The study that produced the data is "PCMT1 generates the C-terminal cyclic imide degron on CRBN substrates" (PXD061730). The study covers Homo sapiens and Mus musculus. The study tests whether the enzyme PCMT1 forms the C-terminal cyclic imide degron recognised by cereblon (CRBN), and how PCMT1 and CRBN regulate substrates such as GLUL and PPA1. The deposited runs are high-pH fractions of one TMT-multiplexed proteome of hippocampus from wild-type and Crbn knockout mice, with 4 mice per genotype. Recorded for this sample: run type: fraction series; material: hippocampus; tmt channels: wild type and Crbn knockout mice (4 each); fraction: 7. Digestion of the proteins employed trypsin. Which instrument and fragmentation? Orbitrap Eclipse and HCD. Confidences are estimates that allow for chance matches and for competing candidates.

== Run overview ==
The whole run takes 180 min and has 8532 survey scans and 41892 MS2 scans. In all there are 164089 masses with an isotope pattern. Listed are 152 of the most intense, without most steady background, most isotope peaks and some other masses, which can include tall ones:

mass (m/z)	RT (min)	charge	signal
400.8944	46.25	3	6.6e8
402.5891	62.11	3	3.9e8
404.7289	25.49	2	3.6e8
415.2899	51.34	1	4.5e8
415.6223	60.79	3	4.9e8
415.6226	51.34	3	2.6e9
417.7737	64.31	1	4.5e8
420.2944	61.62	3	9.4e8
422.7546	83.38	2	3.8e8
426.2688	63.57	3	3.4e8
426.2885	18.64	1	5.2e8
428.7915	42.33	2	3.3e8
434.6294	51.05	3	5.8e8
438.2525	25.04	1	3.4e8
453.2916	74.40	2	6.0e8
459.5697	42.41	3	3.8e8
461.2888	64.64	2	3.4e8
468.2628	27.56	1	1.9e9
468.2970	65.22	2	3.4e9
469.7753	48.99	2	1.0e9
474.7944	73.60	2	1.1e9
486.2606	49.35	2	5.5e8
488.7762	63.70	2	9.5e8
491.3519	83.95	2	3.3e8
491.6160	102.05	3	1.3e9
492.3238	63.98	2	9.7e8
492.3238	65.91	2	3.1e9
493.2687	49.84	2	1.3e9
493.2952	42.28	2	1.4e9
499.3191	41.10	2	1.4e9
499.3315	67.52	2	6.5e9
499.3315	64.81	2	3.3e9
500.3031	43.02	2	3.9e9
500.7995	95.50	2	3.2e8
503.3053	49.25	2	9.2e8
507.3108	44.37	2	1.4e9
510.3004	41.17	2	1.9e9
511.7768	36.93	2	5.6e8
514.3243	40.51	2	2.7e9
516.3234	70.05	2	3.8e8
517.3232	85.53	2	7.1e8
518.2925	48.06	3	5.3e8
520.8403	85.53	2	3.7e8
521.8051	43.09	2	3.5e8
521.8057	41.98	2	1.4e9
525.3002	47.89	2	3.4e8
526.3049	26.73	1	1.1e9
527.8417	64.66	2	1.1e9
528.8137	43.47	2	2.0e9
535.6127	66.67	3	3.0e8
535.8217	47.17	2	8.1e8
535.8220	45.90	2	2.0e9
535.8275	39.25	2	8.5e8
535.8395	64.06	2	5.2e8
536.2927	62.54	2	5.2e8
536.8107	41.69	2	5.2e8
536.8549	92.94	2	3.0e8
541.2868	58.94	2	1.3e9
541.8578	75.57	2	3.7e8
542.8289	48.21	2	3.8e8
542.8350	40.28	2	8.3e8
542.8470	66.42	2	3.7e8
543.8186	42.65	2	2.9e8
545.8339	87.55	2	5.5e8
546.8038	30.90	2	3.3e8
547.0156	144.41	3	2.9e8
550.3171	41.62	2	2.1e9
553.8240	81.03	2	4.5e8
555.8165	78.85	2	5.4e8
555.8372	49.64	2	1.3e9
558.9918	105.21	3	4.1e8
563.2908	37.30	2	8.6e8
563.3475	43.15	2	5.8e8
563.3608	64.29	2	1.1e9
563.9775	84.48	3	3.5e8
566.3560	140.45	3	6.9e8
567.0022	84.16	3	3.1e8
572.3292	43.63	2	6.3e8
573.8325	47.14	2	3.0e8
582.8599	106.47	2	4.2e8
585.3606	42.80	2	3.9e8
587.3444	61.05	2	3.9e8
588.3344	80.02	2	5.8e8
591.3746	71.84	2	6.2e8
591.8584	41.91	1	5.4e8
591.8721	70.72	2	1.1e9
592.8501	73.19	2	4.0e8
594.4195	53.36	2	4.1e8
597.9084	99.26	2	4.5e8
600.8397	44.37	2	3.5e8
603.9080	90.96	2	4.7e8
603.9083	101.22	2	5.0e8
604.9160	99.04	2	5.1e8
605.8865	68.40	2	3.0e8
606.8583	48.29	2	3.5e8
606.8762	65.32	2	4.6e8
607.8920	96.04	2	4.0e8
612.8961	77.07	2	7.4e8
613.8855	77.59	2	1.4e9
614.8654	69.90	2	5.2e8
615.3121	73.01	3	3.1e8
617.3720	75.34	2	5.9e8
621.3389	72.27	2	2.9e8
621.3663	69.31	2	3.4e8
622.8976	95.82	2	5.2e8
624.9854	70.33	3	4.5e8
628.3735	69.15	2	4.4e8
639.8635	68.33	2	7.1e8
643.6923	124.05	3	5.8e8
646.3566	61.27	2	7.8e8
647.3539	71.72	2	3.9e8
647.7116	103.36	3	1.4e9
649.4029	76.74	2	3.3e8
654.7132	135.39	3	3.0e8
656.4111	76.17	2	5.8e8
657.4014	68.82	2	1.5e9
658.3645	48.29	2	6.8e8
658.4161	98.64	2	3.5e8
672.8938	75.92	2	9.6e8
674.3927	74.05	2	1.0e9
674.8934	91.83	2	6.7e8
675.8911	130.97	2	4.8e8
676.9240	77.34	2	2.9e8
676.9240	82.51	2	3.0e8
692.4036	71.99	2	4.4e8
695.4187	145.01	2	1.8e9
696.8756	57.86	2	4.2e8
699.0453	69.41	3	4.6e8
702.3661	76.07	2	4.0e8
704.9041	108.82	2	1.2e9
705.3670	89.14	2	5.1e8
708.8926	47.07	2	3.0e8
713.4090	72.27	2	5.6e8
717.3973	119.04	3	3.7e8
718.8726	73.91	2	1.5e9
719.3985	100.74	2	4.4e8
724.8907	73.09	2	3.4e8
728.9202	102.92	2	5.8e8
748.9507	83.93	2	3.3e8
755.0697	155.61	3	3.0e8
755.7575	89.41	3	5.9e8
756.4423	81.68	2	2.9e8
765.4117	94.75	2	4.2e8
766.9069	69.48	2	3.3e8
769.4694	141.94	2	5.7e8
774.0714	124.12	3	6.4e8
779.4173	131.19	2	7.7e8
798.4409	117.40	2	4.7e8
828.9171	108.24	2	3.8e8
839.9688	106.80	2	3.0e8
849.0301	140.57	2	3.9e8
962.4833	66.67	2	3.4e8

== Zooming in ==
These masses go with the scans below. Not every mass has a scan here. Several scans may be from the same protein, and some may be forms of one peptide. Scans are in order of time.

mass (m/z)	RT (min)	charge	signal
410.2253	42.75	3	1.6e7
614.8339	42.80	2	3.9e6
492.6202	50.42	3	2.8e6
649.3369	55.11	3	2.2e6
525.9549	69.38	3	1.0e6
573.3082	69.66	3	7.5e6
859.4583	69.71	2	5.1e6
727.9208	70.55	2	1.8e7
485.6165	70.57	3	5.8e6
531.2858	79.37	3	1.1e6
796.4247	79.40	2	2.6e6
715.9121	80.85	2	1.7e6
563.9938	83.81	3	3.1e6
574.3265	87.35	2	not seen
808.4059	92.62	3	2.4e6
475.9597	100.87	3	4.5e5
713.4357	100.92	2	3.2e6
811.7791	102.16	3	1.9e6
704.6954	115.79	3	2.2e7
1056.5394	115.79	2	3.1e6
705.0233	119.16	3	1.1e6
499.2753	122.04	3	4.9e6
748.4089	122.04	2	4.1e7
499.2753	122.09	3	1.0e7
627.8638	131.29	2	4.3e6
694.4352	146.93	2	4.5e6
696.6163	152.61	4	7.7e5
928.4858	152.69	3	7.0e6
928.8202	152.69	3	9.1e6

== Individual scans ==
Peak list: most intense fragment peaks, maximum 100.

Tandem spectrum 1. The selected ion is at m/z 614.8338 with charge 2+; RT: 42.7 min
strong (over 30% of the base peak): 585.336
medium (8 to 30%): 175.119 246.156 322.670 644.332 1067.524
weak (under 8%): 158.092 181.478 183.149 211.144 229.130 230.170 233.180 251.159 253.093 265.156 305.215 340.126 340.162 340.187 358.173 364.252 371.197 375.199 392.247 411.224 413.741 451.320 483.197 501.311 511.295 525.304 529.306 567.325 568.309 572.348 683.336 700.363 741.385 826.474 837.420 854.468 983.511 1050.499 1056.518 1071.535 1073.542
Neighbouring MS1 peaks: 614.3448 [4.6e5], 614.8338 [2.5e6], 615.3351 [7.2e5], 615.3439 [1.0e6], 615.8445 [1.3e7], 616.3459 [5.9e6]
Fragment annotation: 175.119 [y1 +R]; 246.156 [y2 +A]; 375.199 [y3 +E]; 585.336 [y5 +PI]; 700.363 [y6 +D]; 837.420 [y7 +H]; 392.247 [b1 +(tmtpro)-S]; 529.306 [b2 +H]; 644.332 [b3 +D]; 741.385 [b4 +P]; 371.197 [b4²⁺]; 854.468 [b5 +I]; 983.511 [b6 +E]; 158.092 [y1-NH3]; 229.130 [y2-NH3]; 358.173 [y3-NH3]; 567.325 [y5-H2O]; 568.309 [y5-NH3]; 683.336 [y6-NH3]; 511.295 [b2-H2O]; 364.252 [a1]; 501.311 [a2]; 826.474 [a5]; 183.149 [internal-PI-CO]; 211.144 [internal-PI]; 253.093 [internal-HD]; 340.187 [internal-PIE]; 411.224 [internal-PIEA]; 305.215 [intact tag]
Interpretation: (tmtpro)-SHDPIEAR
Confidence in the match: 0.99
Protein: Ankyrin-2 (Ank2, Q8C8R3)

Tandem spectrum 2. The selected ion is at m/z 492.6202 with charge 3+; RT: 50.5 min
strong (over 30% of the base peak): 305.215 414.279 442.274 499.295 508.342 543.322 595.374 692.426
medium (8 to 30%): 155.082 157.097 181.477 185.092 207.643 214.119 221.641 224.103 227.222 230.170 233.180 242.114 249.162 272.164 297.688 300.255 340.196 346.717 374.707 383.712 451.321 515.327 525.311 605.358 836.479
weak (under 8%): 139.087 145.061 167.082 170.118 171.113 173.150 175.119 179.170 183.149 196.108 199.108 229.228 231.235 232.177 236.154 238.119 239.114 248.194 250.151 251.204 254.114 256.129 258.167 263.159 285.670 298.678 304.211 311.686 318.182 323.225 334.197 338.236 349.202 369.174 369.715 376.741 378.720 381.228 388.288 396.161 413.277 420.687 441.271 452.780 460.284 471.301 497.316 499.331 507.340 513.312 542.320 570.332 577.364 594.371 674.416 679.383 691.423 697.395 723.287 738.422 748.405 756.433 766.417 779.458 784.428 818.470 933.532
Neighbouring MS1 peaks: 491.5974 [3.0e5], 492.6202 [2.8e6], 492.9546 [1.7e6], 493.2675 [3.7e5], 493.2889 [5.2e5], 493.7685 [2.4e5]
Fragment annotation: 451.321 [y1 +K(tmtpro)]; 508.342 [y2 +G]; 595.374 [y3 +S]; 692.426 [y4 +P]; 346.717 [y4²⁺]; 779.458 [y5 +S]; 836.479 [y6 +G]; 933.532 [y7 +P]; 442.274 [b1 +(tmtpro)-H]; 221.641 [b1²⁺]; 543.322 [b2 +T]; 272.164 [b2²⁺]; 697.395 [b4 +PG]; 349.202 [b4²⁺]; 784.428 [b5 +S]; 577.364 [y3-H2O]; 674.416 [y4-H2O]; 381.228 [y5-H2O²⁺]; 818.470 [y6-H2O]; 525.311 [b2-H2O]; 263.159 [b2-H2O²⁺]; 311.686 [b3-H2O²⁺]; 679.383 [b4-H2O]; 340.196 [b4-H2O²⁺]; 766.417 [b5-H2O]; 383.712 [b5-H2O²⁺]; 414.279 [a1]; 515.327 [a2]; 756.433 [a5]; 145.061 [internal-GS]; 155.082 [internal-PG]; 157.097 [internal-SP-CO]; 167.082 [internal-SP-H2O]; 171.113 [internal-TP-CO]; 185.092 [internal-SP]; 199.108 [internal-TP]; 224.103 [internal-PGS-H2O]; 238.119 [internal-TPG-H2O]; 242.114 [internal-PGS]; 256.129 [internal-TPG]; 305.215 [intact tag]
Interpretation: (tmtpro)-HTPGSPSGK(tmtpro)
Confidence in the match: 0.99
Protein: Ankyrin-2 (Ank2, Q8C8R3)

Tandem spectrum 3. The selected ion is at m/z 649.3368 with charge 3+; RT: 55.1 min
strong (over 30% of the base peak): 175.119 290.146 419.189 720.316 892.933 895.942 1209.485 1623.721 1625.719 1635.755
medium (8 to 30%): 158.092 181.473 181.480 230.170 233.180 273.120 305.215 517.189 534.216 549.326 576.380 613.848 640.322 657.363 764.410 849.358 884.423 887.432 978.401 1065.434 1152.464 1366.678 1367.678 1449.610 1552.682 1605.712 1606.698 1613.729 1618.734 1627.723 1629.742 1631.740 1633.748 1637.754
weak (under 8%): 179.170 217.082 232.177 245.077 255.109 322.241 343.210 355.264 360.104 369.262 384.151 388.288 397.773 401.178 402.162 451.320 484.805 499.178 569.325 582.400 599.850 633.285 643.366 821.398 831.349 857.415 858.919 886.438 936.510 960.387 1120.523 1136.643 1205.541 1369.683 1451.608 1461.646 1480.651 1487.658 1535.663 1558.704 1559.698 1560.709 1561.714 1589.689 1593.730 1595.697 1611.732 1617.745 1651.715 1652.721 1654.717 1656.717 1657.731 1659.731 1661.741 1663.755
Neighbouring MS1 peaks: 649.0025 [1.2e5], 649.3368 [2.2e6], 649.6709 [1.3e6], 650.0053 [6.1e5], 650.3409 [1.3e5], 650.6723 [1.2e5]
Fragment annotation: 175.119 [y1 +R]; 290.146 [y2 +D]; 419.189 [y3 +E]; 534.216 [y4 +D]; 633.285 [y5 +V]; 720.316 [y6 +S]; 849.358 [y7 +E]; 978.401 [y8 +E]; 1065.434 [y9 +S]; 1152.464 [y10 +S]; 1209.485 [y11 +G]; 369.262 [b1²⁺ +(tmtpro)-K(tmtpro)]; 397.773 [b2²⁺ +G]; 484.805 [b4²⁺ +SS]; 549.326 [b5²⁺ +E]; 613.848 [b6²⁺ +E]; 657.363 [b7²⁺ +S]; 764.410 [b9²⁺ +VD]; 886.438 [b11²⁺ +ED]; 158.092 [y1-NH3]; 273.120 [y2-NH3]; 401.178 [y3-H2O]; 402.162 [y3-NH3]; 517.189 [y4-NH3]; 831.349 [y7-H2O]; 960.387 [y8-H2O]; 360.104 [internal-DED]; 305.215 [intact tag]
Interpretation: (tmtpro)-K(tmtpro)GSSEESVDEDR
Confidence in the match: 0.99
Protein: Ankyrin-2 (Ank2, Q8C8R3)

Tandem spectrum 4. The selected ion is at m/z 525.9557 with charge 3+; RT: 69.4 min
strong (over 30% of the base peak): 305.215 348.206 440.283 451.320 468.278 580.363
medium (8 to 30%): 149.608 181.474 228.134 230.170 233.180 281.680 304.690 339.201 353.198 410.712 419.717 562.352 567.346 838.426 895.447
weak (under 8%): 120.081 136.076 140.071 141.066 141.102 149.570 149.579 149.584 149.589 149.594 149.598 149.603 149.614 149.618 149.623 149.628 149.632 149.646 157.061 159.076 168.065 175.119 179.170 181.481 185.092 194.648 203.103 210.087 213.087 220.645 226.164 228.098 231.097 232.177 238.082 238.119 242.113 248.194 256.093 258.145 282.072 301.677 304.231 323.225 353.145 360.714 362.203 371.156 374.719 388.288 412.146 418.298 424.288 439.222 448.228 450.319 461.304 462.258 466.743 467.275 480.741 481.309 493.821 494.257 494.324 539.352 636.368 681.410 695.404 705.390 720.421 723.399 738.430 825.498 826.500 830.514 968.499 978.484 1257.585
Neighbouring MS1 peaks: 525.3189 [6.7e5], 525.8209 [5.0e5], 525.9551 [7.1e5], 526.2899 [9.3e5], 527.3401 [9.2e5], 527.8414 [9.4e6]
Fragment annotation: 451.320 [y1 +K(tmtpro)]; 226.164 [y1²⁺]; 580.363 [y2 +E]; 681.410 [y3 +T]; 738.430 [y4 +G]; 468.278 [b1 +(tmtpro)-Y]; 567.346 [b2 +V]; 636.368 [b3 +S(-h2o)]; 723.399 [b4 +S]; 838.426 [b5 +D]; 895.447 [b6 +G]; 562.352 [y2-H2O]; 281.680 [y2-H2O²⁺]; 720.421 [y4-H2O]; 360.714 [y4-H2O²⁺]; 705.390 [b4-H2O]; 978.484 [b7-H2O]; 440.283 [a1]; 539.352 [a2]; 695.404 [a4]; 141.066 [internal-GT-H2O]; 157.061 [internal-S(-h2o)S]; 159.076 [internal-GT]; 203.103 [internal-TE-CO]; 213.087 [internal-TE-H2O]; 231.097 [internal-TE]; 371.156 [internal-VS(-h2o)SD]; 136.076 [immonium Y]; 305.215 [intact tag]
Interpretation: (tmtpro)-YVS(-h2o)SDGTEK(tmtpro)
Confidence in the match: 0.50
Competing matches: (tmtpro)-YVSS(-h2o)DGTEK(tmtpro) (confidence 0.35)
Too few site-determining ions to place the modification firmly.
Protein: Ankyrin-2 (Ank2, Q8C8R3)

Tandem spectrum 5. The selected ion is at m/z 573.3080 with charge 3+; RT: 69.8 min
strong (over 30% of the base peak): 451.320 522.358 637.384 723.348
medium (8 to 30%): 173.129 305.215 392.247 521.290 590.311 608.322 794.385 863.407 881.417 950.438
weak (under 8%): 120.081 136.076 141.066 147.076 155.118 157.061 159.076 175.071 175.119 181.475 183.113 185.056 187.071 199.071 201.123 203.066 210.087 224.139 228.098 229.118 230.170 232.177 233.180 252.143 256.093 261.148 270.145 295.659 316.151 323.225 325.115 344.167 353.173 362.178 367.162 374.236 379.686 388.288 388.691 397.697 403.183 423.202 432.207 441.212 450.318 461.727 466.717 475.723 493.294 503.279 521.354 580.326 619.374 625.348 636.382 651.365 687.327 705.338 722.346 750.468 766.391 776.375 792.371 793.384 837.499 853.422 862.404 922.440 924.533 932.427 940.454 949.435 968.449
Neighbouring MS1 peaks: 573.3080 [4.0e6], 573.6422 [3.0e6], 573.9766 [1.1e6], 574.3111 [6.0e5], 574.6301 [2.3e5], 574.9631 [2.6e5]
Fragment annotation: 451.320 [y1 +K(tmtpro)]; 522.358 [y2 +A]; 637.384 [y3 +D]; 750.468 [y4 +L]; 837.499 [y5 +S]; 924.533 [y6 +S]; 392.247 [b1 +(tmtpro)-S]; 521.290 [b2 +E]; 608.322 [b3 +S]; 723.348 [b4 +D]; 794.385 [b5 +A]; 881.417 [b6 +S]; 968.449 [b7 +S]; 619.374 [y3-H2O]; 503.279 [b2-H2O]; 590.311 [b3-H2O]; 705.338 [b4-H2O]; 776.375 [b5-H2O]; 863.407 [b6-H2O]; 950.438 [b7-H2O]; 493.294 [a2]; 580.326 [a3]; 766.391 [a5]; 853.422 [a6]; 940.454 [a7]; 141.066 [internal-AS-H2O]; 147.076 [internal-SS-CO]; 157.061 [internal-SS-H2O]; 159.076 [internal-AS]; 173.129 [internal-SL-CO]; 175.071 [internal-SS]; 183.113 [internal-SL-H2O]; 185.056 [internal-SD-H2O]; 187.071 [internal-DA]; 201.123 [internal-SL]; 203.066 [internal-SD]; 229.118 [internal-LD]; 316.151 [internal-SLD]; 403.183 [internal-SSLD]; 305.215 [intact tag]
Interpretation: (tmtpro)-SESDASSLDAK(tmtpro)
Confidence in the match: 0.99
Protein: Ankyrin-2 (Ank2, Q8C8R3)

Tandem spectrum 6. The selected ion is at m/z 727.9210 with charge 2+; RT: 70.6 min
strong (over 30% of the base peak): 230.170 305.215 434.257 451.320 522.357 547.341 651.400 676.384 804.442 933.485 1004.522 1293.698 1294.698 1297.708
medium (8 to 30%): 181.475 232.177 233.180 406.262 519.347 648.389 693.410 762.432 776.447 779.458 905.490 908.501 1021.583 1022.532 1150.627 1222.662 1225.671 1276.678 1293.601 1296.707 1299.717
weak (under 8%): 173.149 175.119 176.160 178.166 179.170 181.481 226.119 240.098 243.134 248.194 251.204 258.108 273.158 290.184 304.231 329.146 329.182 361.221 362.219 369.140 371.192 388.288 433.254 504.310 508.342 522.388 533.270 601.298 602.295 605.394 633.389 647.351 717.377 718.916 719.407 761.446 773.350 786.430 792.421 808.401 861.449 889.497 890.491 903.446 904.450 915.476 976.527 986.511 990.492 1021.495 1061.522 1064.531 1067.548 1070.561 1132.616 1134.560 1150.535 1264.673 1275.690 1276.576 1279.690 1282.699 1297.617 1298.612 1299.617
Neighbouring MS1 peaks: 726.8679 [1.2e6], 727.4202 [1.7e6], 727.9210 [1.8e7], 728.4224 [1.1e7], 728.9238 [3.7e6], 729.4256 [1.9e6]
Fragment annotation: 451.320 [y1 +K(tmtpro)]; 522.357 [y2 +A]; 651.400 [y3 +E]; 779.458 [y4 +Q]; 908.501 [y5 +E]; 1021.583 [y6 +L]; 434.257 [b1 +(tmtpro)-E]; 547.341 [b2 +L]; 676.384 [b3 +E]; 804.442 [b4 +Q]; 933.485 [b5 +E]; 1004.522 [b6 +A]; 633.389 [y3-H2O]; 761.446 [y4-H2O]; 762.432 [y4-NH3]; 890.491 [y5-H2O]; 786.430 [b4-H2O]; 915.476 [b5-H2O]; 986.511 [b6-H2O]; 406.262 [a1]; 519.347 [a2]; 648.389 [a3]; 776.447 [a4]; 905.490 [a5]; 976.527 [a6]; 718.916 [precursor-H2O²⁺]; 719.407 [precursor-NH3²⁺]; 240.098 [internal-EQ-H2O]; 243.134 [internal-LE]; 258.108 [internal-EQ]; 329.146 [internal-QEA]; 371.192 [internal-LEQ]; 305.215 [intact tag]
Interpretation: (tmtpro)-ELEQEAK(tmtpro)
Confidence in the match: 0.99
Protein: Ankyrin-2 (Ank2, Q8C8R3) (or a close relative)

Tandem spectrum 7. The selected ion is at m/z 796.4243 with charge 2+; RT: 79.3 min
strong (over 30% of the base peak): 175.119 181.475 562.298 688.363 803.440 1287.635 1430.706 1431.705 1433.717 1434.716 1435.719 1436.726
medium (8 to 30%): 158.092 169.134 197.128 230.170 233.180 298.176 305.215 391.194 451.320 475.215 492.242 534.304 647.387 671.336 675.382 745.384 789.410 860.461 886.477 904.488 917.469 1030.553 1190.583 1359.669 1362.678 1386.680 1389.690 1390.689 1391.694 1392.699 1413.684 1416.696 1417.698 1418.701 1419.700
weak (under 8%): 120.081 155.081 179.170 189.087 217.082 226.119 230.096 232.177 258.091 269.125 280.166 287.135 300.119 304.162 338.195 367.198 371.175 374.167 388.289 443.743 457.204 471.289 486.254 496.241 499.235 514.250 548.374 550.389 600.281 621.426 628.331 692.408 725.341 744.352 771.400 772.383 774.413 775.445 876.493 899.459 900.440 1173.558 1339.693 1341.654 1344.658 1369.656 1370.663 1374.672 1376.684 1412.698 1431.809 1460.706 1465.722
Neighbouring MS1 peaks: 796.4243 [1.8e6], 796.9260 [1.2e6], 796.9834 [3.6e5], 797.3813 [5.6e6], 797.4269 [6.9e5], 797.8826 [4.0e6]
Fragment annotation: 175.119 [y1 +R]; 304.162 [y2 +E]; 391.194 [y3 +S]; 492.242 [y4 +T]; 688.363 [y6 +PV]; 789.410 [y7 +T]; 917.469 [y8 +Q]; 1030.553 [y9 +L]; 1190.583 [y10 +C(cam)]; 562.298 [b2 +(tmtpro)-PC(cam)]; 675.382 [b3 +L]; 803.440 [b4 +Q]; 904.488 [b5 +T]; 158.092 [y1-NH3]; 287.135 [y2-NH3]; 374.167 [y3-NH3]; 475.215 [y4-NH3]; 671.336 [y6-NH3]; 771.400 [y7-H2O]; 772.383 [y7-NH3]; 899.459 [y8-H2O]; 900.440 [y8-NH3]; 1173.558 [y10-NH3]; 886.477 [b5-H2O]; 534.304 [a2]; 647.387 [a3]; 775.445 [a4]; 876.493 [a5]; 280.166 [internal-TPV-H2O]; 298.176 [internal-TPV]; 514.250 [internal-PVTSE]; 305.215 [intact tag]
Interpretation: (tmtpro)-PC(cam)LQTPVTSER
Confidence in the match: 0.99
Protein: Ankyrin-2 (Ank2, Q8C8R3)

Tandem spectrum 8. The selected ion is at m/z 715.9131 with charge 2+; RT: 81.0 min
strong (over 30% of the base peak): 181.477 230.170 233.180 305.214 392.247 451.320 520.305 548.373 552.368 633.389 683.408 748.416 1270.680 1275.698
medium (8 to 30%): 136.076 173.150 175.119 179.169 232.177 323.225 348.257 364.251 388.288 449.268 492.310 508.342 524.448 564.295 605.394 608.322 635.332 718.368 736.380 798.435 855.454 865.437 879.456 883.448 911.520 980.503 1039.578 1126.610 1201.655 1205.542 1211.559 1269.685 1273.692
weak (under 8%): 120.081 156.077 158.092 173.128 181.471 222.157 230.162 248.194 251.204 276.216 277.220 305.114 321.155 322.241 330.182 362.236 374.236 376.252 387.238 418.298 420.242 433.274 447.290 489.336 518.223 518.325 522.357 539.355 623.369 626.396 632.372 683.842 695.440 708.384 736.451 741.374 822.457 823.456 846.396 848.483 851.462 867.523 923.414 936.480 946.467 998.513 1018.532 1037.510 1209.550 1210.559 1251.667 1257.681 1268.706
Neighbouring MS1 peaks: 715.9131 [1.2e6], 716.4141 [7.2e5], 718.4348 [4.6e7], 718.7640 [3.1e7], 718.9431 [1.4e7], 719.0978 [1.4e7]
Fragment annotation: 451.320 [y1 +K(tmtpro)]; 552.368 [y2 +T]; 683.408 [y3 +M]; 798.435 [y4 +D]; 911.520 [y5 +I]; 1039.578 [y7 +GA]; 392.247 [b1 +(tmtpro)-S]; 449.268 [b2 +G]; 520.305 [b3 +A]; 633.389 [b4 +I]; 748.416 [b5 +D]; 879.456 [b6 +M]; 980.503 [b7 +T]; 364.251 [a1]; 492.310 [a3]; 605.394 [a4]; 851.462 [a6]; 305.214 [intact tag]
Interpretation: (tmtpro)-SGAIDMTK(tmtpro)
Confidence in the match: 0.99
Protein: Ankyrin-2 (Ank2, Q8C8R3)

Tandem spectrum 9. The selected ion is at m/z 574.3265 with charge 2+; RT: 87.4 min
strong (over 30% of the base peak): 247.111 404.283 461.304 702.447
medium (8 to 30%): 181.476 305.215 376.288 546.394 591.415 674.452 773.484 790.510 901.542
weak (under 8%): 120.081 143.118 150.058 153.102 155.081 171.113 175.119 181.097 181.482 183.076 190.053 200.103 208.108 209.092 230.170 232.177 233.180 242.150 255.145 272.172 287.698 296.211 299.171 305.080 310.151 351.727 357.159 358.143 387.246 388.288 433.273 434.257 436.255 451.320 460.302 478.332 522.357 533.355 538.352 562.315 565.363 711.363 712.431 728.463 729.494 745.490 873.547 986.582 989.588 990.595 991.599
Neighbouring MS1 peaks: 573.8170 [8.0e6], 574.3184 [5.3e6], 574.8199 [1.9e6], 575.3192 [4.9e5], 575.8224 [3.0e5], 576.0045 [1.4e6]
Fragment annotation: 150.058 [y1 +M]; 247.111 [y2 +P]; 404.283 [b1 +(tmtpro)-V]; 461.304 [b2 +G]; 702.447 [b4 +LQ]; 773.484 [b5 +A]; 901.542 [b6 +Q]; 357.159 [y3-H2O]; 358.143 [y3-NH3]; 376.288 [a1]; 546.394 [a3]; 674.452 [a4]; 745.490 [a5]; 873.547 [a6]; 143.118 [internal-GL-CO]; 171.113 [internal-GL]; 200.103 [internal-QA]; 242.150 [internal-LQ]; 299.171 [internal-GLQ]; 305.215 [intact tag]
Interpretation: (tmtpro)-VGLQAQPM
Confidence in the match: 0.99
Protein: Ankyrin-2 (Ank2, Q8C8R3)

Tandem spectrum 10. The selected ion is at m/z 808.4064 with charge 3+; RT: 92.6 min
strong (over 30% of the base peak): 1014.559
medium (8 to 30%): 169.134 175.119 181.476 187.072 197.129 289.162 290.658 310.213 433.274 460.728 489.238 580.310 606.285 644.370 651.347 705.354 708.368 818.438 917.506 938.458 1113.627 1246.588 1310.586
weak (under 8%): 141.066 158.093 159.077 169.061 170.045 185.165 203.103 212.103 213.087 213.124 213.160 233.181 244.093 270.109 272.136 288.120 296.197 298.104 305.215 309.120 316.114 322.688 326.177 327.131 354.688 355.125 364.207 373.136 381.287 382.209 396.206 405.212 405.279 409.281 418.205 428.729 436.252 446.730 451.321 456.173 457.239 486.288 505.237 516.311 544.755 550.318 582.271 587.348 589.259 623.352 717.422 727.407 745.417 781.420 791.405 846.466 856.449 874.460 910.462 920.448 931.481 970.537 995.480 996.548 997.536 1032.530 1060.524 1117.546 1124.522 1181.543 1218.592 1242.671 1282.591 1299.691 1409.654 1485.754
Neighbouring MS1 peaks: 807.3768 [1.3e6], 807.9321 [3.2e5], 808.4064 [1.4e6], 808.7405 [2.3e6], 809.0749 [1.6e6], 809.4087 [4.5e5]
Fragment annotation: 175.119 [y1 +R]; 289.162 [y2 +N]; 418.205 [y3 +E]; 505.237 [y4 +S]; 606.285 [y5 +T]; 705.354 [y6 +V]; 818.438 [y7 +L]; 917.506 [y8 +V]; 1014.559 [y9 +P]; 1113.627 [y10 +V]; 1242.671 [y11 +E]; 1299.691 [y12 +G]; 1485.754 [y14 +GE]; 433.274 [b1 +(tmtpro)-Q]; 580.310 [b2 +M(ox)]; 651.347 [b3 +A]; 708.368 [b4 +G]; 938.458 [b6 +TE]; 995.480 [b7 +G]; 1124.522 [b8 +E]; 1181.543 [b9 +G]; 1310.586 [b10 +E]; 1409.654 [b11 +V]; 158.093 [y1-NH3]; 272.136 [y2-NH3]; 589.259 [y5-NH3]; 996.548 [y9-H2O]; 997.536 [y9-NH3]; 516.311 [b2-CH4SO]; 587.348 [b3-CH4SO]; 644.370 [b4-CH4SO]; 745.417 [b5-CH4SO]; 791.405 [b5-H2O]; 874.460 [b6-CH4SO]; 920.448 [b6-H2O]; 931.481 [b7-CH4SO]; 1060.524 [b8-CH4SO]; 1117.546 [b9-CH4SO]; 1246.588 [b10-CH4SO]; 405.279 [a1]; 623.352 [a3]; 910.462 [a6]; 1282.591 [a10]; 141.066 [internal-GT-H2O]; 159.077 [internal-GT]; 169.061 [internal-EG-H2O]; 169.134 [internal-VP-CO]; 185.165 [internal-VL-CO]; 187.072 [internal-EG]; 197.129 [internal-VP]; 213.160 [internal-VL]; 244.093 [internal-EN]; 270.109 [internal-GTE-H2O]; 288.120 [internal-GTE]; 296.197 [internal-VPV]; 298.104 [internal-EGE-H2O]; 310.213 [internal-PVL]; 316.114 [internal-EGE]; 373.136 [internal-EGEG]; 409.281 [internal-VPVL]; 305.215 [intact tag]
Interpretation: (tmtpro)-QM(ox)AGTEGEGEVPVLVTSENR
Confidence in the match: 0.99
Protein: Ankyrin-2 (Ank2, Q8C8R3)

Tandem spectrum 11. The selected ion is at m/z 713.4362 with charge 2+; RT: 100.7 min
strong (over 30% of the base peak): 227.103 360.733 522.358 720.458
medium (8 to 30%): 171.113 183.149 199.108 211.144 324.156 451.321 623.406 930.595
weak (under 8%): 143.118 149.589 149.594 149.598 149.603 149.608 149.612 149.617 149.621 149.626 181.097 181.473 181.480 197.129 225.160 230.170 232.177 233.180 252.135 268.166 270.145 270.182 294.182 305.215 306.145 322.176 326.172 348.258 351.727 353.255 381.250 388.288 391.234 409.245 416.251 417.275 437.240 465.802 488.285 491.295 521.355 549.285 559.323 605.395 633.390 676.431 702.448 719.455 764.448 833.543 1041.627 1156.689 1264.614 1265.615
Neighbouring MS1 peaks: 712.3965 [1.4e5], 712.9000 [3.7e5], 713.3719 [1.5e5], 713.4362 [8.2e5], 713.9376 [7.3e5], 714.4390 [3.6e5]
Fragment annotation: 451.321 [y1 +K(tmtpro)]; 522.358 [y2 +A]; 623.406 [y3 +T]; 720.458 [y4 +P]; 833.543 [y5 +L]; 417.275 [y5²⁺]; 930.595 [y6 +P]; 465.802 [y6²⁺]; 1156.689 [y8 +PE]; 171.113 [b2 +GL]; 270.182 [b3 +V]; 605.395 [y3-H2O]; 702.448 [y4-H2O]; 1041.627 [y7-H2O]; 143.118 [a2]; 181.097 [internal-PT-H2O]; 183.149 [internal-PL-CO]; 197.129 [internal-VP]; 199.108 [internal-PT]; 211.144 [internal-PL]; 227.103 [internal-PE]; 252.135 [internal-PTA-H2O]; 270.145 [internal-PTA]; 306.145 [internal-PEP-H2O]; 324.156 [internal-PEP]; 326.172 [internal-VPE]; 409.245 [internal-PLPT]; 437.240 [internal-PEPL]; 305.215 [intact tag]
Interpretation: GLVPEPLPTAK(tmtpro)
Confidence in the match: 0.99
Protein: Ankyrin-2 (Ank2, Q8C8R3)

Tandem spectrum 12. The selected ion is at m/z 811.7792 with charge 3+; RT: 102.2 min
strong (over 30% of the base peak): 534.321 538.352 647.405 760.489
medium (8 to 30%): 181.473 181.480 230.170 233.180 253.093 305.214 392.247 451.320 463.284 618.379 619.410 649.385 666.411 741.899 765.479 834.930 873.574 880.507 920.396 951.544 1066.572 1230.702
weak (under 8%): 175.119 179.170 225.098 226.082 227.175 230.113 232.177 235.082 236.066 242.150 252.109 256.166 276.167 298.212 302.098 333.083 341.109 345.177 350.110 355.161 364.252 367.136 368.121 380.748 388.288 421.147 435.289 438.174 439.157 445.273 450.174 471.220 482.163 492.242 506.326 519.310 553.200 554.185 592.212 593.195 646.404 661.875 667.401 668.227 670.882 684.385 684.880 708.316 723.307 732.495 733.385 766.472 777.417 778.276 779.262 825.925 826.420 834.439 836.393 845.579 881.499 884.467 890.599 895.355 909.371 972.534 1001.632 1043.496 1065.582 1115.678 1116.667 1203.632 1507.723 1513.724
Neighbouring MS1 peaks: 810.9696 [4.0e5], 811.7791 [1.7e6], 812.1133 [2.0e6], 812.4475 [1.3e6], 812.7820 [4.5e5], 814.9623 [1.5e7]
Fragment annotation: 451.320 [y1 +K(tmtpro)]; 538.352 [y2 +S]; 666.411 [y3 +Q]; 765.479 [y4 +V]; 880.507 [y5 +D]; 951.544 [y6 +A]; 1066.572 [y7 +N(deam)]; 1203.632 [y8 +H]; 392.247 [b1 +(tmtpro)-S]; 463.284 [b2 +A]; 534.321 [b3 +A]; 647.405 [b4 +L]; 760.489 [b5 +L]; 873.574 [b6 +L]; 1001.632 [b7 +Q]; 1115.678 [b8 +N]; 1230.702 [b9 +D]; 684.385 [b10²⁺ +H]; 741.899 [b11²⁺ +N(deam)]; 777.417 [b12²⁺ +A]; 834.930 [b13²⁺ +D]; 884.467 [b14²⁺ +V]; 649.385 [y3-NH3]; 445.273 [b2-H2O]; 733.385 [b11-NH3²⁺]; 825.925 [b13-H2O²⁺]; 826.420 [b13-NH3²⁺]; 364.252 [a1]; 435.289 [a2]; 506.326 [a3]; 619.410 [a4]; 732.495 [a5]; 845.579 [a6]; 225.098 [internal-DH-CO]; 227.175 [internal-LL]; 242.150 [internal-LQ]; 253.093 [internal-DH]; 256.166 [internal-AAL]; 298.212 [internal-ALL]; 302.098 [internal-N(deam)AD]; 367.136 [internal-NDH]; 368.121 [internal-DHN(deam)]; 439.157 [internal-DHN(deam)A]; 471.220 [internal-LQND]; 482.163 [internal-NDHN(deam)]; 305.214 [intact tag]; 684.880 [b10²⁺ iso1]
Interpretation: (tmtpro)-SAALLLQNDHN(deam)ADVQSK(tmtpro)
Confidence in the match: 0.99
Protein: Ankyrin-2 (Ank2, Q8C8R3)

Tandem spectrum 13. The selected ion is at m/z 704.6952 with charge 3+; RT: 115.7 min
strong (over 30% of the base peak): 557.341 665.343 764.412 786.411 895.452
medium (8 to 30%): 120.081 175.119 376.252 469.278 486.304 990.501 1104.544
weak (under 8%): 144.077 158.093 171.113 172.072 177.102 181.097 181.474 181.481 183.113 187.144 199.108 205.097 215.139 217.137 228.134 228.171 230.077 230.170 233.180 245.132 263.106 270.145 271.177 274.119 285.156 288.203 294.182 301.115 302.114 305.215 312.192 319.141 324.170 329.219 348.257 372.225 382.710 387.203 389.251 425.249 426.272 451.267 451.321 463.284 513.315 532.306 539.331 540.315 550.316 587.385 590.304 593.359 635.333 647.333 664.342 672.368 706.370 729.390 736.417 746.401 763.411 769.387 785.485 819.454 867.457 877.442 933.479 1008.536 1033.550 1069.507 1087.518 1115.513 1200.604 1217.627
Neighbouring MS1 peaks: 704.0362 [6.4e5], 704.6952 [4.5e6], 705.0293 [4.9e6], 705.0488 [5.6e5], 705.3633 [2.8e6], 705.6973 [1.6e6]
Fragment annotation: 175.119 [y1 +R]; 288.203 [y2 +L]; 389.251 [y3 +T]; 486.304 [y4 +P]; 557.341 [y5 +A]; 672.368 [y6 +D]; 729.390 [y7 +G]; 786.411 [y8 +G]; 933.479 [y9 +F]; 990.501 [y10 +G]; 1104.544 [y11 +N]; 1217.627 [y12 +L]; 376.252 [b1 +(tmtpro)-A]; 463.284 [b2 +S]; 550.316 [b3 +S]; 665.343 [b4 +D]; 764.412 [b5 +V]; 895.452 [b6 +M]; 1008.536 [b7 +L]; 158.093 [y1-NH3]; 271.177 [y2-NH3]; 372.225 [y3-NH3]; 469.278 [y4-NH3]; 539.331 [y5-H2O]; 540.315 [y5-NH3]; 769.387 [y8-NH3]; 1087.518 [y11-NH3]; 1200.604 [y12-NH3]; 532.306 [b3-H2O]; 647.333 [b4-H2O]; 746.401 [b5-H2O]; 877.442 [b6-H2O]; 348.257 [a1]; 736.417 [a5]; 867.457 [a6]; 144.077 [internal-NG-CO]; 171.113 [internal-PT-CO]; 172.072 [internal-NG]; 177.102 [internal-GF-CO]; 181.097 [internal-PT-H2O]; 187.144 [internal-TL-CO]; 199.108 [internal-PT]; 205.097 [internal-GF]; 215.139 [internal-TL]; 217.137 [internal-ML-CO]; 228.134 [internal-LN]; 230.077 [internal-GGD]; 245.132 [internal-ML]; 270.145 [internal-APT]; 285.156 [internal-LNG]; 294.182 [internal-PTL-H2O]; 301.115 [internal-GGDA]; 312.192 [internal-PTL]; 319.141 [internal-NGF]; 120.081 [immonium F]; 305.215 [intact tag]
Interpretation: (tmtpro)-ASSDVMLNGFGGDAPTLR
Confidence in the match: 0.99
Protein: Ankyrin-2 (Ank2, Q8C8R3)

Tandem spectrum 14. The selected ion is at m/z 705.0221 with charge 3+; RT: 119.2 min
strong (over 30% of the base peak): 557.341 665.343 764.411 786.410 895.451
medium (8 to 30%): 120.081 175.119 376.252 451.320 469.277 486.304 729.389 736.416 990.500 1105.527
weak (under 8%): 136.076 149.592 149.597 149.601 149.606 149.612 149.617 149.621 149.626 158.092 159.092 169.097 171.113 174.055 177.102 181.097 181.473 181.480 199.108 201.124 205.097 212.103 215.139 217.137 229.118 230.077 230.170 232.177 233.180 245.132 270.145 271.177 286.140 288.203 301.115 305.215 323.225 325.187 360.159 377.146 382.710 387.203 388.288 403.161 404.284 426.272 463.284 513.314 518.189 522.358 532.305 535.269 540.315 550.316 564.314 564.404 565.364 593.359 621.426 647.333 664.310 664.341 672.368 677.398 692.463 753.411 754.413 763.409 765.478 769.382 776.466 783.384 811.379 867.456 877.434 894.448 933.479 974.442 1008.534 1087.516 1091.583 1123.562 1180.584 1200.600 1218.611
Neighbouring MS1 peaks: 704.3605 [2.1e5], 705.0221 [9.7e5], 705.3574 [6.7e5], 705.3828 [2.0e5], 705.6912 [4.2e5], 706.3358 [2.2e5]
Relative to scan 13, this peptide measures about 0.98 Da heavier. Shared peaks include that scan's y2, y4, y5, y6, y7, y8, y9 and y10. Shifted by that mass: that scan's y11 to 1105.527, y12 to 1218.611.
Fragment annotation: 175.119 [y1 +R]; 288.203 [y2 +L]; 486.304 [y4 +PT]; 557.341 [y5 +A]; 672.368 [y6 +D]; 729.389 [y7 +G]; 786.410 [y8 +G]; 933.479 [y9 +F]; 990.500 [y10 +G]; 1105.527 [y11 +N(deam)]; 1218.611 [y12 +L]; 376.252 [b1 +(tmtpro)-A]; 463.284 [b2 +S]; 550.316 [b3 +S]; 665.343 [b4 +D]; 764.411 [b5 +V]; 895.451 [b6 +M]; 1008.534 [b7 +L]; 1123.562 [b8 +N(deam)]; 1180.584 [b9 +G]; 158.092 [y1-NH3]; 271.177 [y2-NH3]; 469.277 [y4-NH3]; 540.315 [y5-NH3]; 769.382 [y8-NH3]; 1087.516 [y11-H2O]; 1200.600 [y12-H2O]; 532.305 [b3-H2O]; 647.333 [b4-H2O]; 877.434 [b6-H2O]; 736.416 [a5]; 867.456 [a6]; 169.097 [internal-AP]; 171.113 [internal-PT-CO]; 177.102 [internal-GF-CO]; 181.097 [internal-PT-H2O]; 199.108 [internal-PT]; 201.124 [internal-LN(deam)-CO]; 205.097 [internal-GF]; 215.139 [internal-TL]; 217.137 [internal-ML-CO]; 229.118 [internal-LN(deam)]; 230.077 [internal-GGD]; 245.132 [internal-ML]; 270.145 [internal-APT]; 286.140 [internal-LN(deam)G]; 301.115 [internal-GGDA]; 360.159 [internal-MLN(deam)]; 377.146 [internal-N(deam)GFG]; 120.081 [immonium F]; 305.215 [intact tag]
Interpretation: (tmtpro)-ASSDVMLN(deam)GFGGDAPTLR
Confidence in the match: 0.99
Protein: Ankyrin-2 (Ank2, Q8C8R3)

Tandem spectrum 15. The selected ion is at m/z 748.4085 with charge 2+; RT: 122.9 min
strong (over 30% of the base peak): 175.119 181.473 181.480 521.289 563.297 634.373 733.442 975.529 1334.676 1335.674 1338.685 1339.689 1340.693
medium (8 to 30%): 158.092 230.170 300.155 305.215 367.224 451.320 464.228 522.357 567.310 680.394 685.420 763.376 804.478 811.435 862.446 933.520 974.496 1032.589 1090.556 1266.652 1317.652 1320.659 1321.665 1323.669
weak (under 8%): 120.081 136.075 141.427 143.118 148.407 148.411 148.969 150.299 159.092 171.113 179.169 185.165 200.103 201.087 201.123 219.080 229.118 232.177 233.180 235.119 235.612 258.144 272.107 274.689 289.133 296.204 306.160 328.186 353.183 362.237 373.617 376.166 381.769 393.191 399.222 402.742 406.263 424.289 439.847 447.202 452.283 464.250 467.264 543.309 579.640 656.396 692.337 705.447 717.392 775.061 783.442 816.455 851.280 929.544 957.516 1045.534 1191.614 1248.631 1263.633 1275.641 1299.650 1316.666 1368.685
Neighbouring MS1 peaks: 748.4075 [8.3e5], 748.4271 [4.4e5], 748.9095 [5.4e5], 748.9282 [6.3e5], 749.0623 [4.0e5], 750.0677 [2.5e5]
Fragment annotation: 175.119 [y1 +R]; 306.160 [y2 +M]; 393.191 [y3 +S]; 464.228 [y4 +A]; 563.297 [y5 +V]; 692.337 [y6 +E]; 763.376 [y7 +A]; 862.446 [y8 +V]; 975.529 [y9 +L]; 1090.556 [y10 +D]; 406.263 [b1 +(tmtpro)-T]; 521.289 [b2 +D]; 634.373 [b3 +L]; 733.442 [b4 +V]; 804.478 [b5 +A]; 933.520 [b6 +E]; 1032.589 [b7 +V]; 158.092 [y1-NH3]; 289.133 [y2-NH3]; 376.166 [y3-NH3]; 447.202 [y4-NH3]; 957.516 [y9-H2O]; 705.447 [a4]; 258.144 [internal-VAS]; 300.155 [internal-VAE]; 328.186 [internal-DLV]; 399.222 [internal-DLVA]; 305.215 [intact tag]
Interpretation: (tmtpro)-TDLVAEVASMR
Confidence in the match: 0.99
Protein: Ankyrin-2 (Ank2, Q8C8R3)

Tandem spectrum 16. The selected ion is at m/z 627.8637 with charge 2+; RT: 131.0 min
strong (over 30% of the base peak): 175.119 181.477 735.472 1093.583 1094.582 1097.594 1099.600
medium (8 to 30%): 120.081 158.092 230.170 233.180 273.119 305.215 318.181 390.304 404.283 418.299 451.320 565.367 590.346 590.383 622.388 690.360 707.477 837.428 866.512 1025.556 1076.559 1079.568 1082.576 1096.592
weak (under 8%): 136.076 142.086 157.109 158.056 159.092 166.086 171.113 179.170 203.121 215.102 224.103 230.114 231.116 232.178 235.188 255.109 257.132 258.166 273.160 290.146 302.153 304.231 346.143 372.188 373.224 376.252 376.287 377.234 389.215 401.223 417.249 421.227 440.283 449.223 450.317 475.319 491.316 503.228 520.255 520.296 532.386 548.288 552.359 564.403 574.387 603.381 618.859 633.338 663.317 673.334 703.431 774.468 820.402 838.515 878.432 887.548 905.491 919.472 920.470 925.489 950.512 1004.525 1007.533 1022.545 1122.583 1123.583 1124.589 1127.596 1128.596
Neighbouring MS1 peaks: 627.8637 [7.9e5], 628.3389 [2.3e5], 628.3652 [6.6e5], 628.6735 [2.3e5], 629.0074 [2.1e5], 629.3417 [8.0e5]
Fragment annotation: 175.119 [y1 +R]; 290.146 [y2 +D]; 389.215 [y3 +V]; 520.255 [y4 +M]; 633.338 [y5 +L]; 690.360 [y6 +G]; 837.428 [y7 +F]; 418.299 [b1 +(tmtpro)-I]; 565.367 [b2 +F]; 622.388 [b3 +G]; 735.472 [b4 +L]; 866.512 [b5 +M]; 157.109 [y1-H2O]; 158.092 [y1-NH3]; 273.119 [y2-NH3]; 372.188 [y3-NH3]; 503.228 [y4-NH3]; 673.334 [y6-NH3]; 820.402 [y7-NH3]; 390.304 [a1]; 707.477 [a4]; 838.515 [a5]; 618.859 [precursor-H2O²⁺]; 302.153 [internal-GLM]; 318.181 [internal-FGL]; 346.143 [internal-MVD]; 401.223 [internal-GLMV]; 449.223 [internal-FGLM]; 120.081 [immonium F]; 305.215 [intact tag]
Interpretation: (tmtpro)-IFGLMVDR
Confidence in the match: 0.99
Protein: Ankyrin-2 (Ank2, Q8C8R3)

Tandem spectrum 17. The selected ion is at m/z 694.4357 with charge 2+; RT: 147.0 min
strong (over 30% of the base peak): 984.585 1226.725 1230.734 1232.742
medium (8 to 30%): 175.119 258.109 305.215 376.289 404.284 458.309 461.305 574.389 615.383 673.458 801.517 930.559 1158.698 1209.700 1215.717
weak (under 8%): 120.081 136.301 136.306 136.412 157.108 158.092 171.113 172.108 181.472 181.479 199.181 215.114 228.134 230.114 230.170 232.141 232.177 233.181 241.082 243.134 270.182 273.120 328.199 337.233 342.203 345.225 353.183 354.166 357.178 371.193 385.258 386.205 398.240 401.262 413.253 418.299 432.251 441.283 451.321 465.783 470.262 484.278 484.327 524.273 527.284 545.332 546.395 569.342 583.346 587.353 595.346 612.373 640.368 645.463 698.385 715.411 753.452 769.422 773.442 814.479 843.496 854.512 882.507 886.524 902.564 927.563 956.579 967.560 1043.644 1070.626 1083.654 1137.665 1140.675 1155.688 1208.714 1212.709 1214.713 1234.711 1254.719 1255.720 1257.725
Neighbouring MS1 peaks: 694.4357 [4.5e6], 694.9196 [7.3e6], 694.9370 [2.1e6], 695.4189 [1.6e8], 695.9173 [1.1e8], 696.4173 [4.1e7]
Fragment annotation: 175.119 [y1 +R]; 232.141 [y2 +G]; 345.225 [y3 +L]; 458.309 [y4 +L]; 587.353 [y5 +E]; 715.411 [y6 +Q]; 814.479 [y7 +V]; 927.563 [y8 +L]; 984.585 [y9 +G]; 404.284 [b1 +(tmtpro)-V]; 461.305 [b2 +G]; 574.389 [b3 +L]; 673.458 [b4 +V]; 801.517 [b5 +Q]; 930.559 [b6 +E]; 1043.644 [b7 +L]; 157.108 [y1-H2O]; 158.092 [y1-NH3]; 215.114 [y2-NH3]; 328.199 [y3-NH3]; 441.283 [y4-NH3]; 569.342 [y5-H2O]; 698.385 [y6-NH3]; 967.560 [y9-NH3]; 484.278 [y9-NH3²⁺]; 376.289 [a1]; 546.395 [a3]; 645.463 [a4]; 902.564 [a6]; 270.182 [internal-GLV]; 353.183 [internal-QEL-H2O]; 357.178 [internal-VQE]; 371.193 [internal-QEL]; 398.240 [internal-GLVQ]; 470.262 [internal-LVQE]; 305.215 [intact tag]
Interpretation: (tmtpro)-VGLVQELLGR
Confidence in the match: 0.99
Protein: Ankyrin-2 (Ank2, Q8C8R3)

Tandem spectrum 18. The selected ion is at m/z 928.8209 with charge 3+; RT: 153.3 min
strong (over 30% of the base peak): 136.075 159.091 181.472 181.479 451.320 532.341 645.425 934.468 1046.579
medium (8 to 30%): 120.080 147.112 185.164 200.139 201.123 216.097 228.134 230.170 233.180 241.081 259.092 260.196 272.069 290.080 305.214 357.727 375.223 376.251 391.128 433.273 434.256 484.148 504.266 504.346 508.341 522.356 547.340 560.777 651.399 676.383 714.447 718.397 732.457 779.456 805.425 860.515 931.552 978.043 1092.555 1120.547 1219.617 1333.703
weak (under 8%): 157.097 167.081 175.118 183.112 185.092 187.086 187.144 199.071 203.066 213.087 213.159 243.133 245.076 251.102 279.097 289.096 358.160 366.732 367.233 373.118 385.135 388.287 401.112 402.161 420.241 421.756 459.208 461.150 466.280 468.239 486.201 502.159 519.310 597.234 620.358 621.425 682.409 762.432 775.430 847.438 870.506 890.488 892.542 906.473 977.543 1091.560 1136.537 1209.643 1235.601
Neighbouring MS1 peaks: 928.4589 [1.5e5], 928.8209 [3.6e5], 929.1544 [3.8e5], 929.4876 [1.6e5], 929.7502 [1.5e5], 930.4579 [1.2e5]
Fragment annotation: 451.320 [y1 +K(tmtpro)]; 522.356 [y2 +A]; 651.399 [y3 +E]; 779.456 [y4 +Q]; 892.542 [y5 +I]; 434.256 [b1 +(tmtpro)-E]; 547.340 [b2 +L]; 676.383 [b3 +E]; 805.425 [b4 +E]; 934.468 [b5 +E]; 1120.547 [b6 +W]; 1219.617 [b7 +V]; 504.346 [y2-H2O]; 762.432 [y4-NH3]; 906.473 [a5]; 1092.555 [a6]; 461.150 [internal-SDEE]; 159.091 [immonium W]; 305.214 [intact tag]
Interpretation: (tmtpro)-ELEEEWVIVSDEEIQEAK(tmtpro) picked at isotope +1
Confidence in the match: 0.99
Protein: Ankyrin-2 (Ank2, Q8C8R3)

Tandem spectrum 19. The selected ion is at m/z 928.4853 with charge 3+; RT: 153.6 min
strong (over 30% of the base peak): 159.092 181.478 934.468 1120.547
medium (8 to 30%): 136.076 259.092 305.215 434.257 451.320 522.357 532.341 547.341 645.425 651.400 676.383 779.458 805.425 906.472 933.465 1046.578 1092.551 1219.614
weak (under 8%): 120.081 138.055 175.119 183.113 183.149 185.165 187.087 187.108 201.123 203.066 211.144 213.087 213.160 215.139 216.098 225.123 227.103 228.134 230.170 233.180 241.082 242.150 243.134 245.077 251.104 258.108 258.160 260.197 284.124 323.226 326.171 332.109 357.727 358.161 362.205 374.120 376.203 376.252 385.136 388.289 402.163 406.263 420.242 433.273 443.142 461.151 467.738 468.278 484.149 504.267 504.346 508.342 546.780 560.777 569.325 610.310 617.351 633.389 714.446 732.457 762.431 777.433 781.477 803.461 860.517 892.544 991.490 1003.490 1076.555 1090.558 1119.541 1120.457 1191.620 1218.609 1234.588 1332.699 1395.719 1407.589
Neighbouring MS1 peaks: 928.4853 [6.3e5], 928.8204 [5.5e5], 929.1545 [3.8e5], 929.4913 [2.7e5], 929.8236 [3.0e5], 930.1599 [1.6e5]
Fragment annotation: 451.320 [y1 +K(tmtpro)]; 522.357 [y2 +A]; 651.400 [y3 +E]; 779.458 [y4 +Q]; 892.544 [y5 +I]; 434.257 [b1 +(tmtpro)-E]; 547.341 [b2 +L]; 676.383 [b3 +E]; 805.425 [b4 +E]; 934.468 [b5 +E]; 1120.547 [b6 +W]; 1219.614 [b7 +V]; 1332.699 [b8 +I]; 504.346 [y2-H2O]; 633.389 [y3-H2O]; 762.431 [y4-NH3]; 406.263 [a1]; 777.433 [a4]; 906.472 [a5]; 1092.551 [a6]; 1191.620 [a7]; 185.165 [internal-VI-CO]; 187.108 [internal-VS]; 203.066 [internal-SD]; 213.160 [internal-VI]; 215.139 [internal-LE-CO]; 225.123 [internal-LE-H2O]; 241.082 [internal-EE-H2O]; 242.150 [internal-IQ]; 243.134 [internal-LE]; 245.077 [internal-DE]; 258.108 [internal-QE]; 259.092 [internal-EE]; 332.109 [internal-SDE]; 374.120 [internal-DEE]; 461.151 [internal-SDEE]; 159.092 [immonium W]; 305.215 [intact tag]
Interpretation: (tmtpro)-ELEEEWVIVSDEEIQEAK(tmtpro)
Confidence in the match: 0.99
Protein: Ankyrin-2 (Ank2, Q8C8R3)

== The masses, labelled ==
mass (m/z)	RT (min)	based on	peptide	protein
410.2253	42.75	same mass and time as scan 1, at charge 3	(tmtpro)-SHDPIEAR	Ank2
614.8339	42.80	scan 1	(tmtpro)-SHDPIEAR	Ank2
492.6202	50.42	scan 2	(tmtpro)-HTPGSPSGK(tmtpro)	Ank2
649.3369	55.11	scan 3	(tmtpro)-K(tmtpro)GSSEESVDEDR	Ank2
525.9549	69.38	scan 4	(tmtpro)-YVS(-h2o)SDGTEK(tmtpro) (site uncertain)	Ank2
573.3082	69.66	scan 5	(tmtpro)-SESDASSLDAK(tmtpro)	Ank2
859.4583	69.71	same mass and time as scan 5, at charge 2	(tmtpro)-SESDASSLDAK(tmtpro)	Ank2
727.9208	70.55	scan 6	(tmtpro)-ELEQEAK(tmtpro)	Ank2 (or a close relative)
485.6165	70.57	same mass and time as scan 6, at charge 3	(tmtpro)-ELEQEAK(tmtpro)	Ank2 (or a close relative)
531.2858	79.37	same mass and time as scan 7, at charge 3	(tmtpro)-PC(cam)LQTPVTSER	Ank2
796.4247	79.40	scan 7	(tmtpro)-PC(cam)LQTPVTSER	Ank2
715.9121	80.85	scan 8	(tmtpro)-SGAIDMTK(tmtpro)	Ank2
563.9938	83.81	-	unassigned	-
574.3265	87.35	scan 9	(tmtpro)-VGLQAQPM	Ank2
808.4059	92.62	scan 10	(tmtpro)-QM(ox)AGTEGEGEVPVLVTSENR	Ank2
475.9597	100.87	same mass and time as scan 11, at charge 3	GLVPEPLPTAK(tmtpro)	Ank2
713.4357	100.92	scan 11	GLVPEPLPTAK(tmtpro)	Ank2
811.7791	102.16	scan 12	(tmtpro)-SAALLLQNDHN(deam)ADVQSK(tmtpro)	Ank2
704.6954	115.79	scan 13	(tmtpro)-ASSDVMLNGFGGDAPTLR	Ank2
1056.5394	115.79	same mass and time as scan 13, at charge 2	(tmtpro)-ASSDVMLNGFGGDAPTLR	Ank2
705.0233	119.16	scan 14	(tmtpro)-ASSDVMLN(deam)GFGGDAPTLR	Ank2
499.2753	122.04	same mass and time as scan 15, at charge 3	(tmtpro)-TDLVAEVASMR	Ank2
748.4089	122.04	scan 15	(tmtpro)-TDLVAEVASMR	Ank2
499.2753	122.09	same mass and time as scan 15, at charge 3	(tmtpro)-TDLVAEVASMR	Ank2
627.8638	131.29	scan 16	(tmtpro)-IFGLMVDR	Ank2
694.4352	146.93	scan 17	(tmtpro)-VGLVQELLGR	Ank2
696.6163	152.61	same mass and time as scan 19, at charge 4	(tmtpro)-ELEEEWVIVSDEEIQEAK(tmtpro)	Ank2
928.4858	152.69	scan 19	(tmtpro)-ELEEEWVIVSDEEIQEAK(tmtpro)	Ank2
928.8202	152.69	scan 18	(tmtpro)-ELEEEWVIVSDEEIQEAK(tmtpro) picked at isotope +1	Ank2

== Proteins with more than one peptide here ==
- Scans 1, 2, 3, 4, 5, 6, 7, 8, 9, 10, 11, 12, 13, 14, 15, 16, 17, 18 and 19: 17 peptides of Ankyrin-2 (Ank2, Q8C8R3). These scans cover residues 77-86, 207-223, 1161-1168, 1209-1226, 1303-1310, 1553-1570, 1697-1719, 1861-1869, 2455-2465, 2559-2565, 2598-2617, 3023-3030, 3071-3078, 3343-3353, 3752-3762 and 3848-3856 of its 3898 residues. 1 of the peptides could also come from a close relative.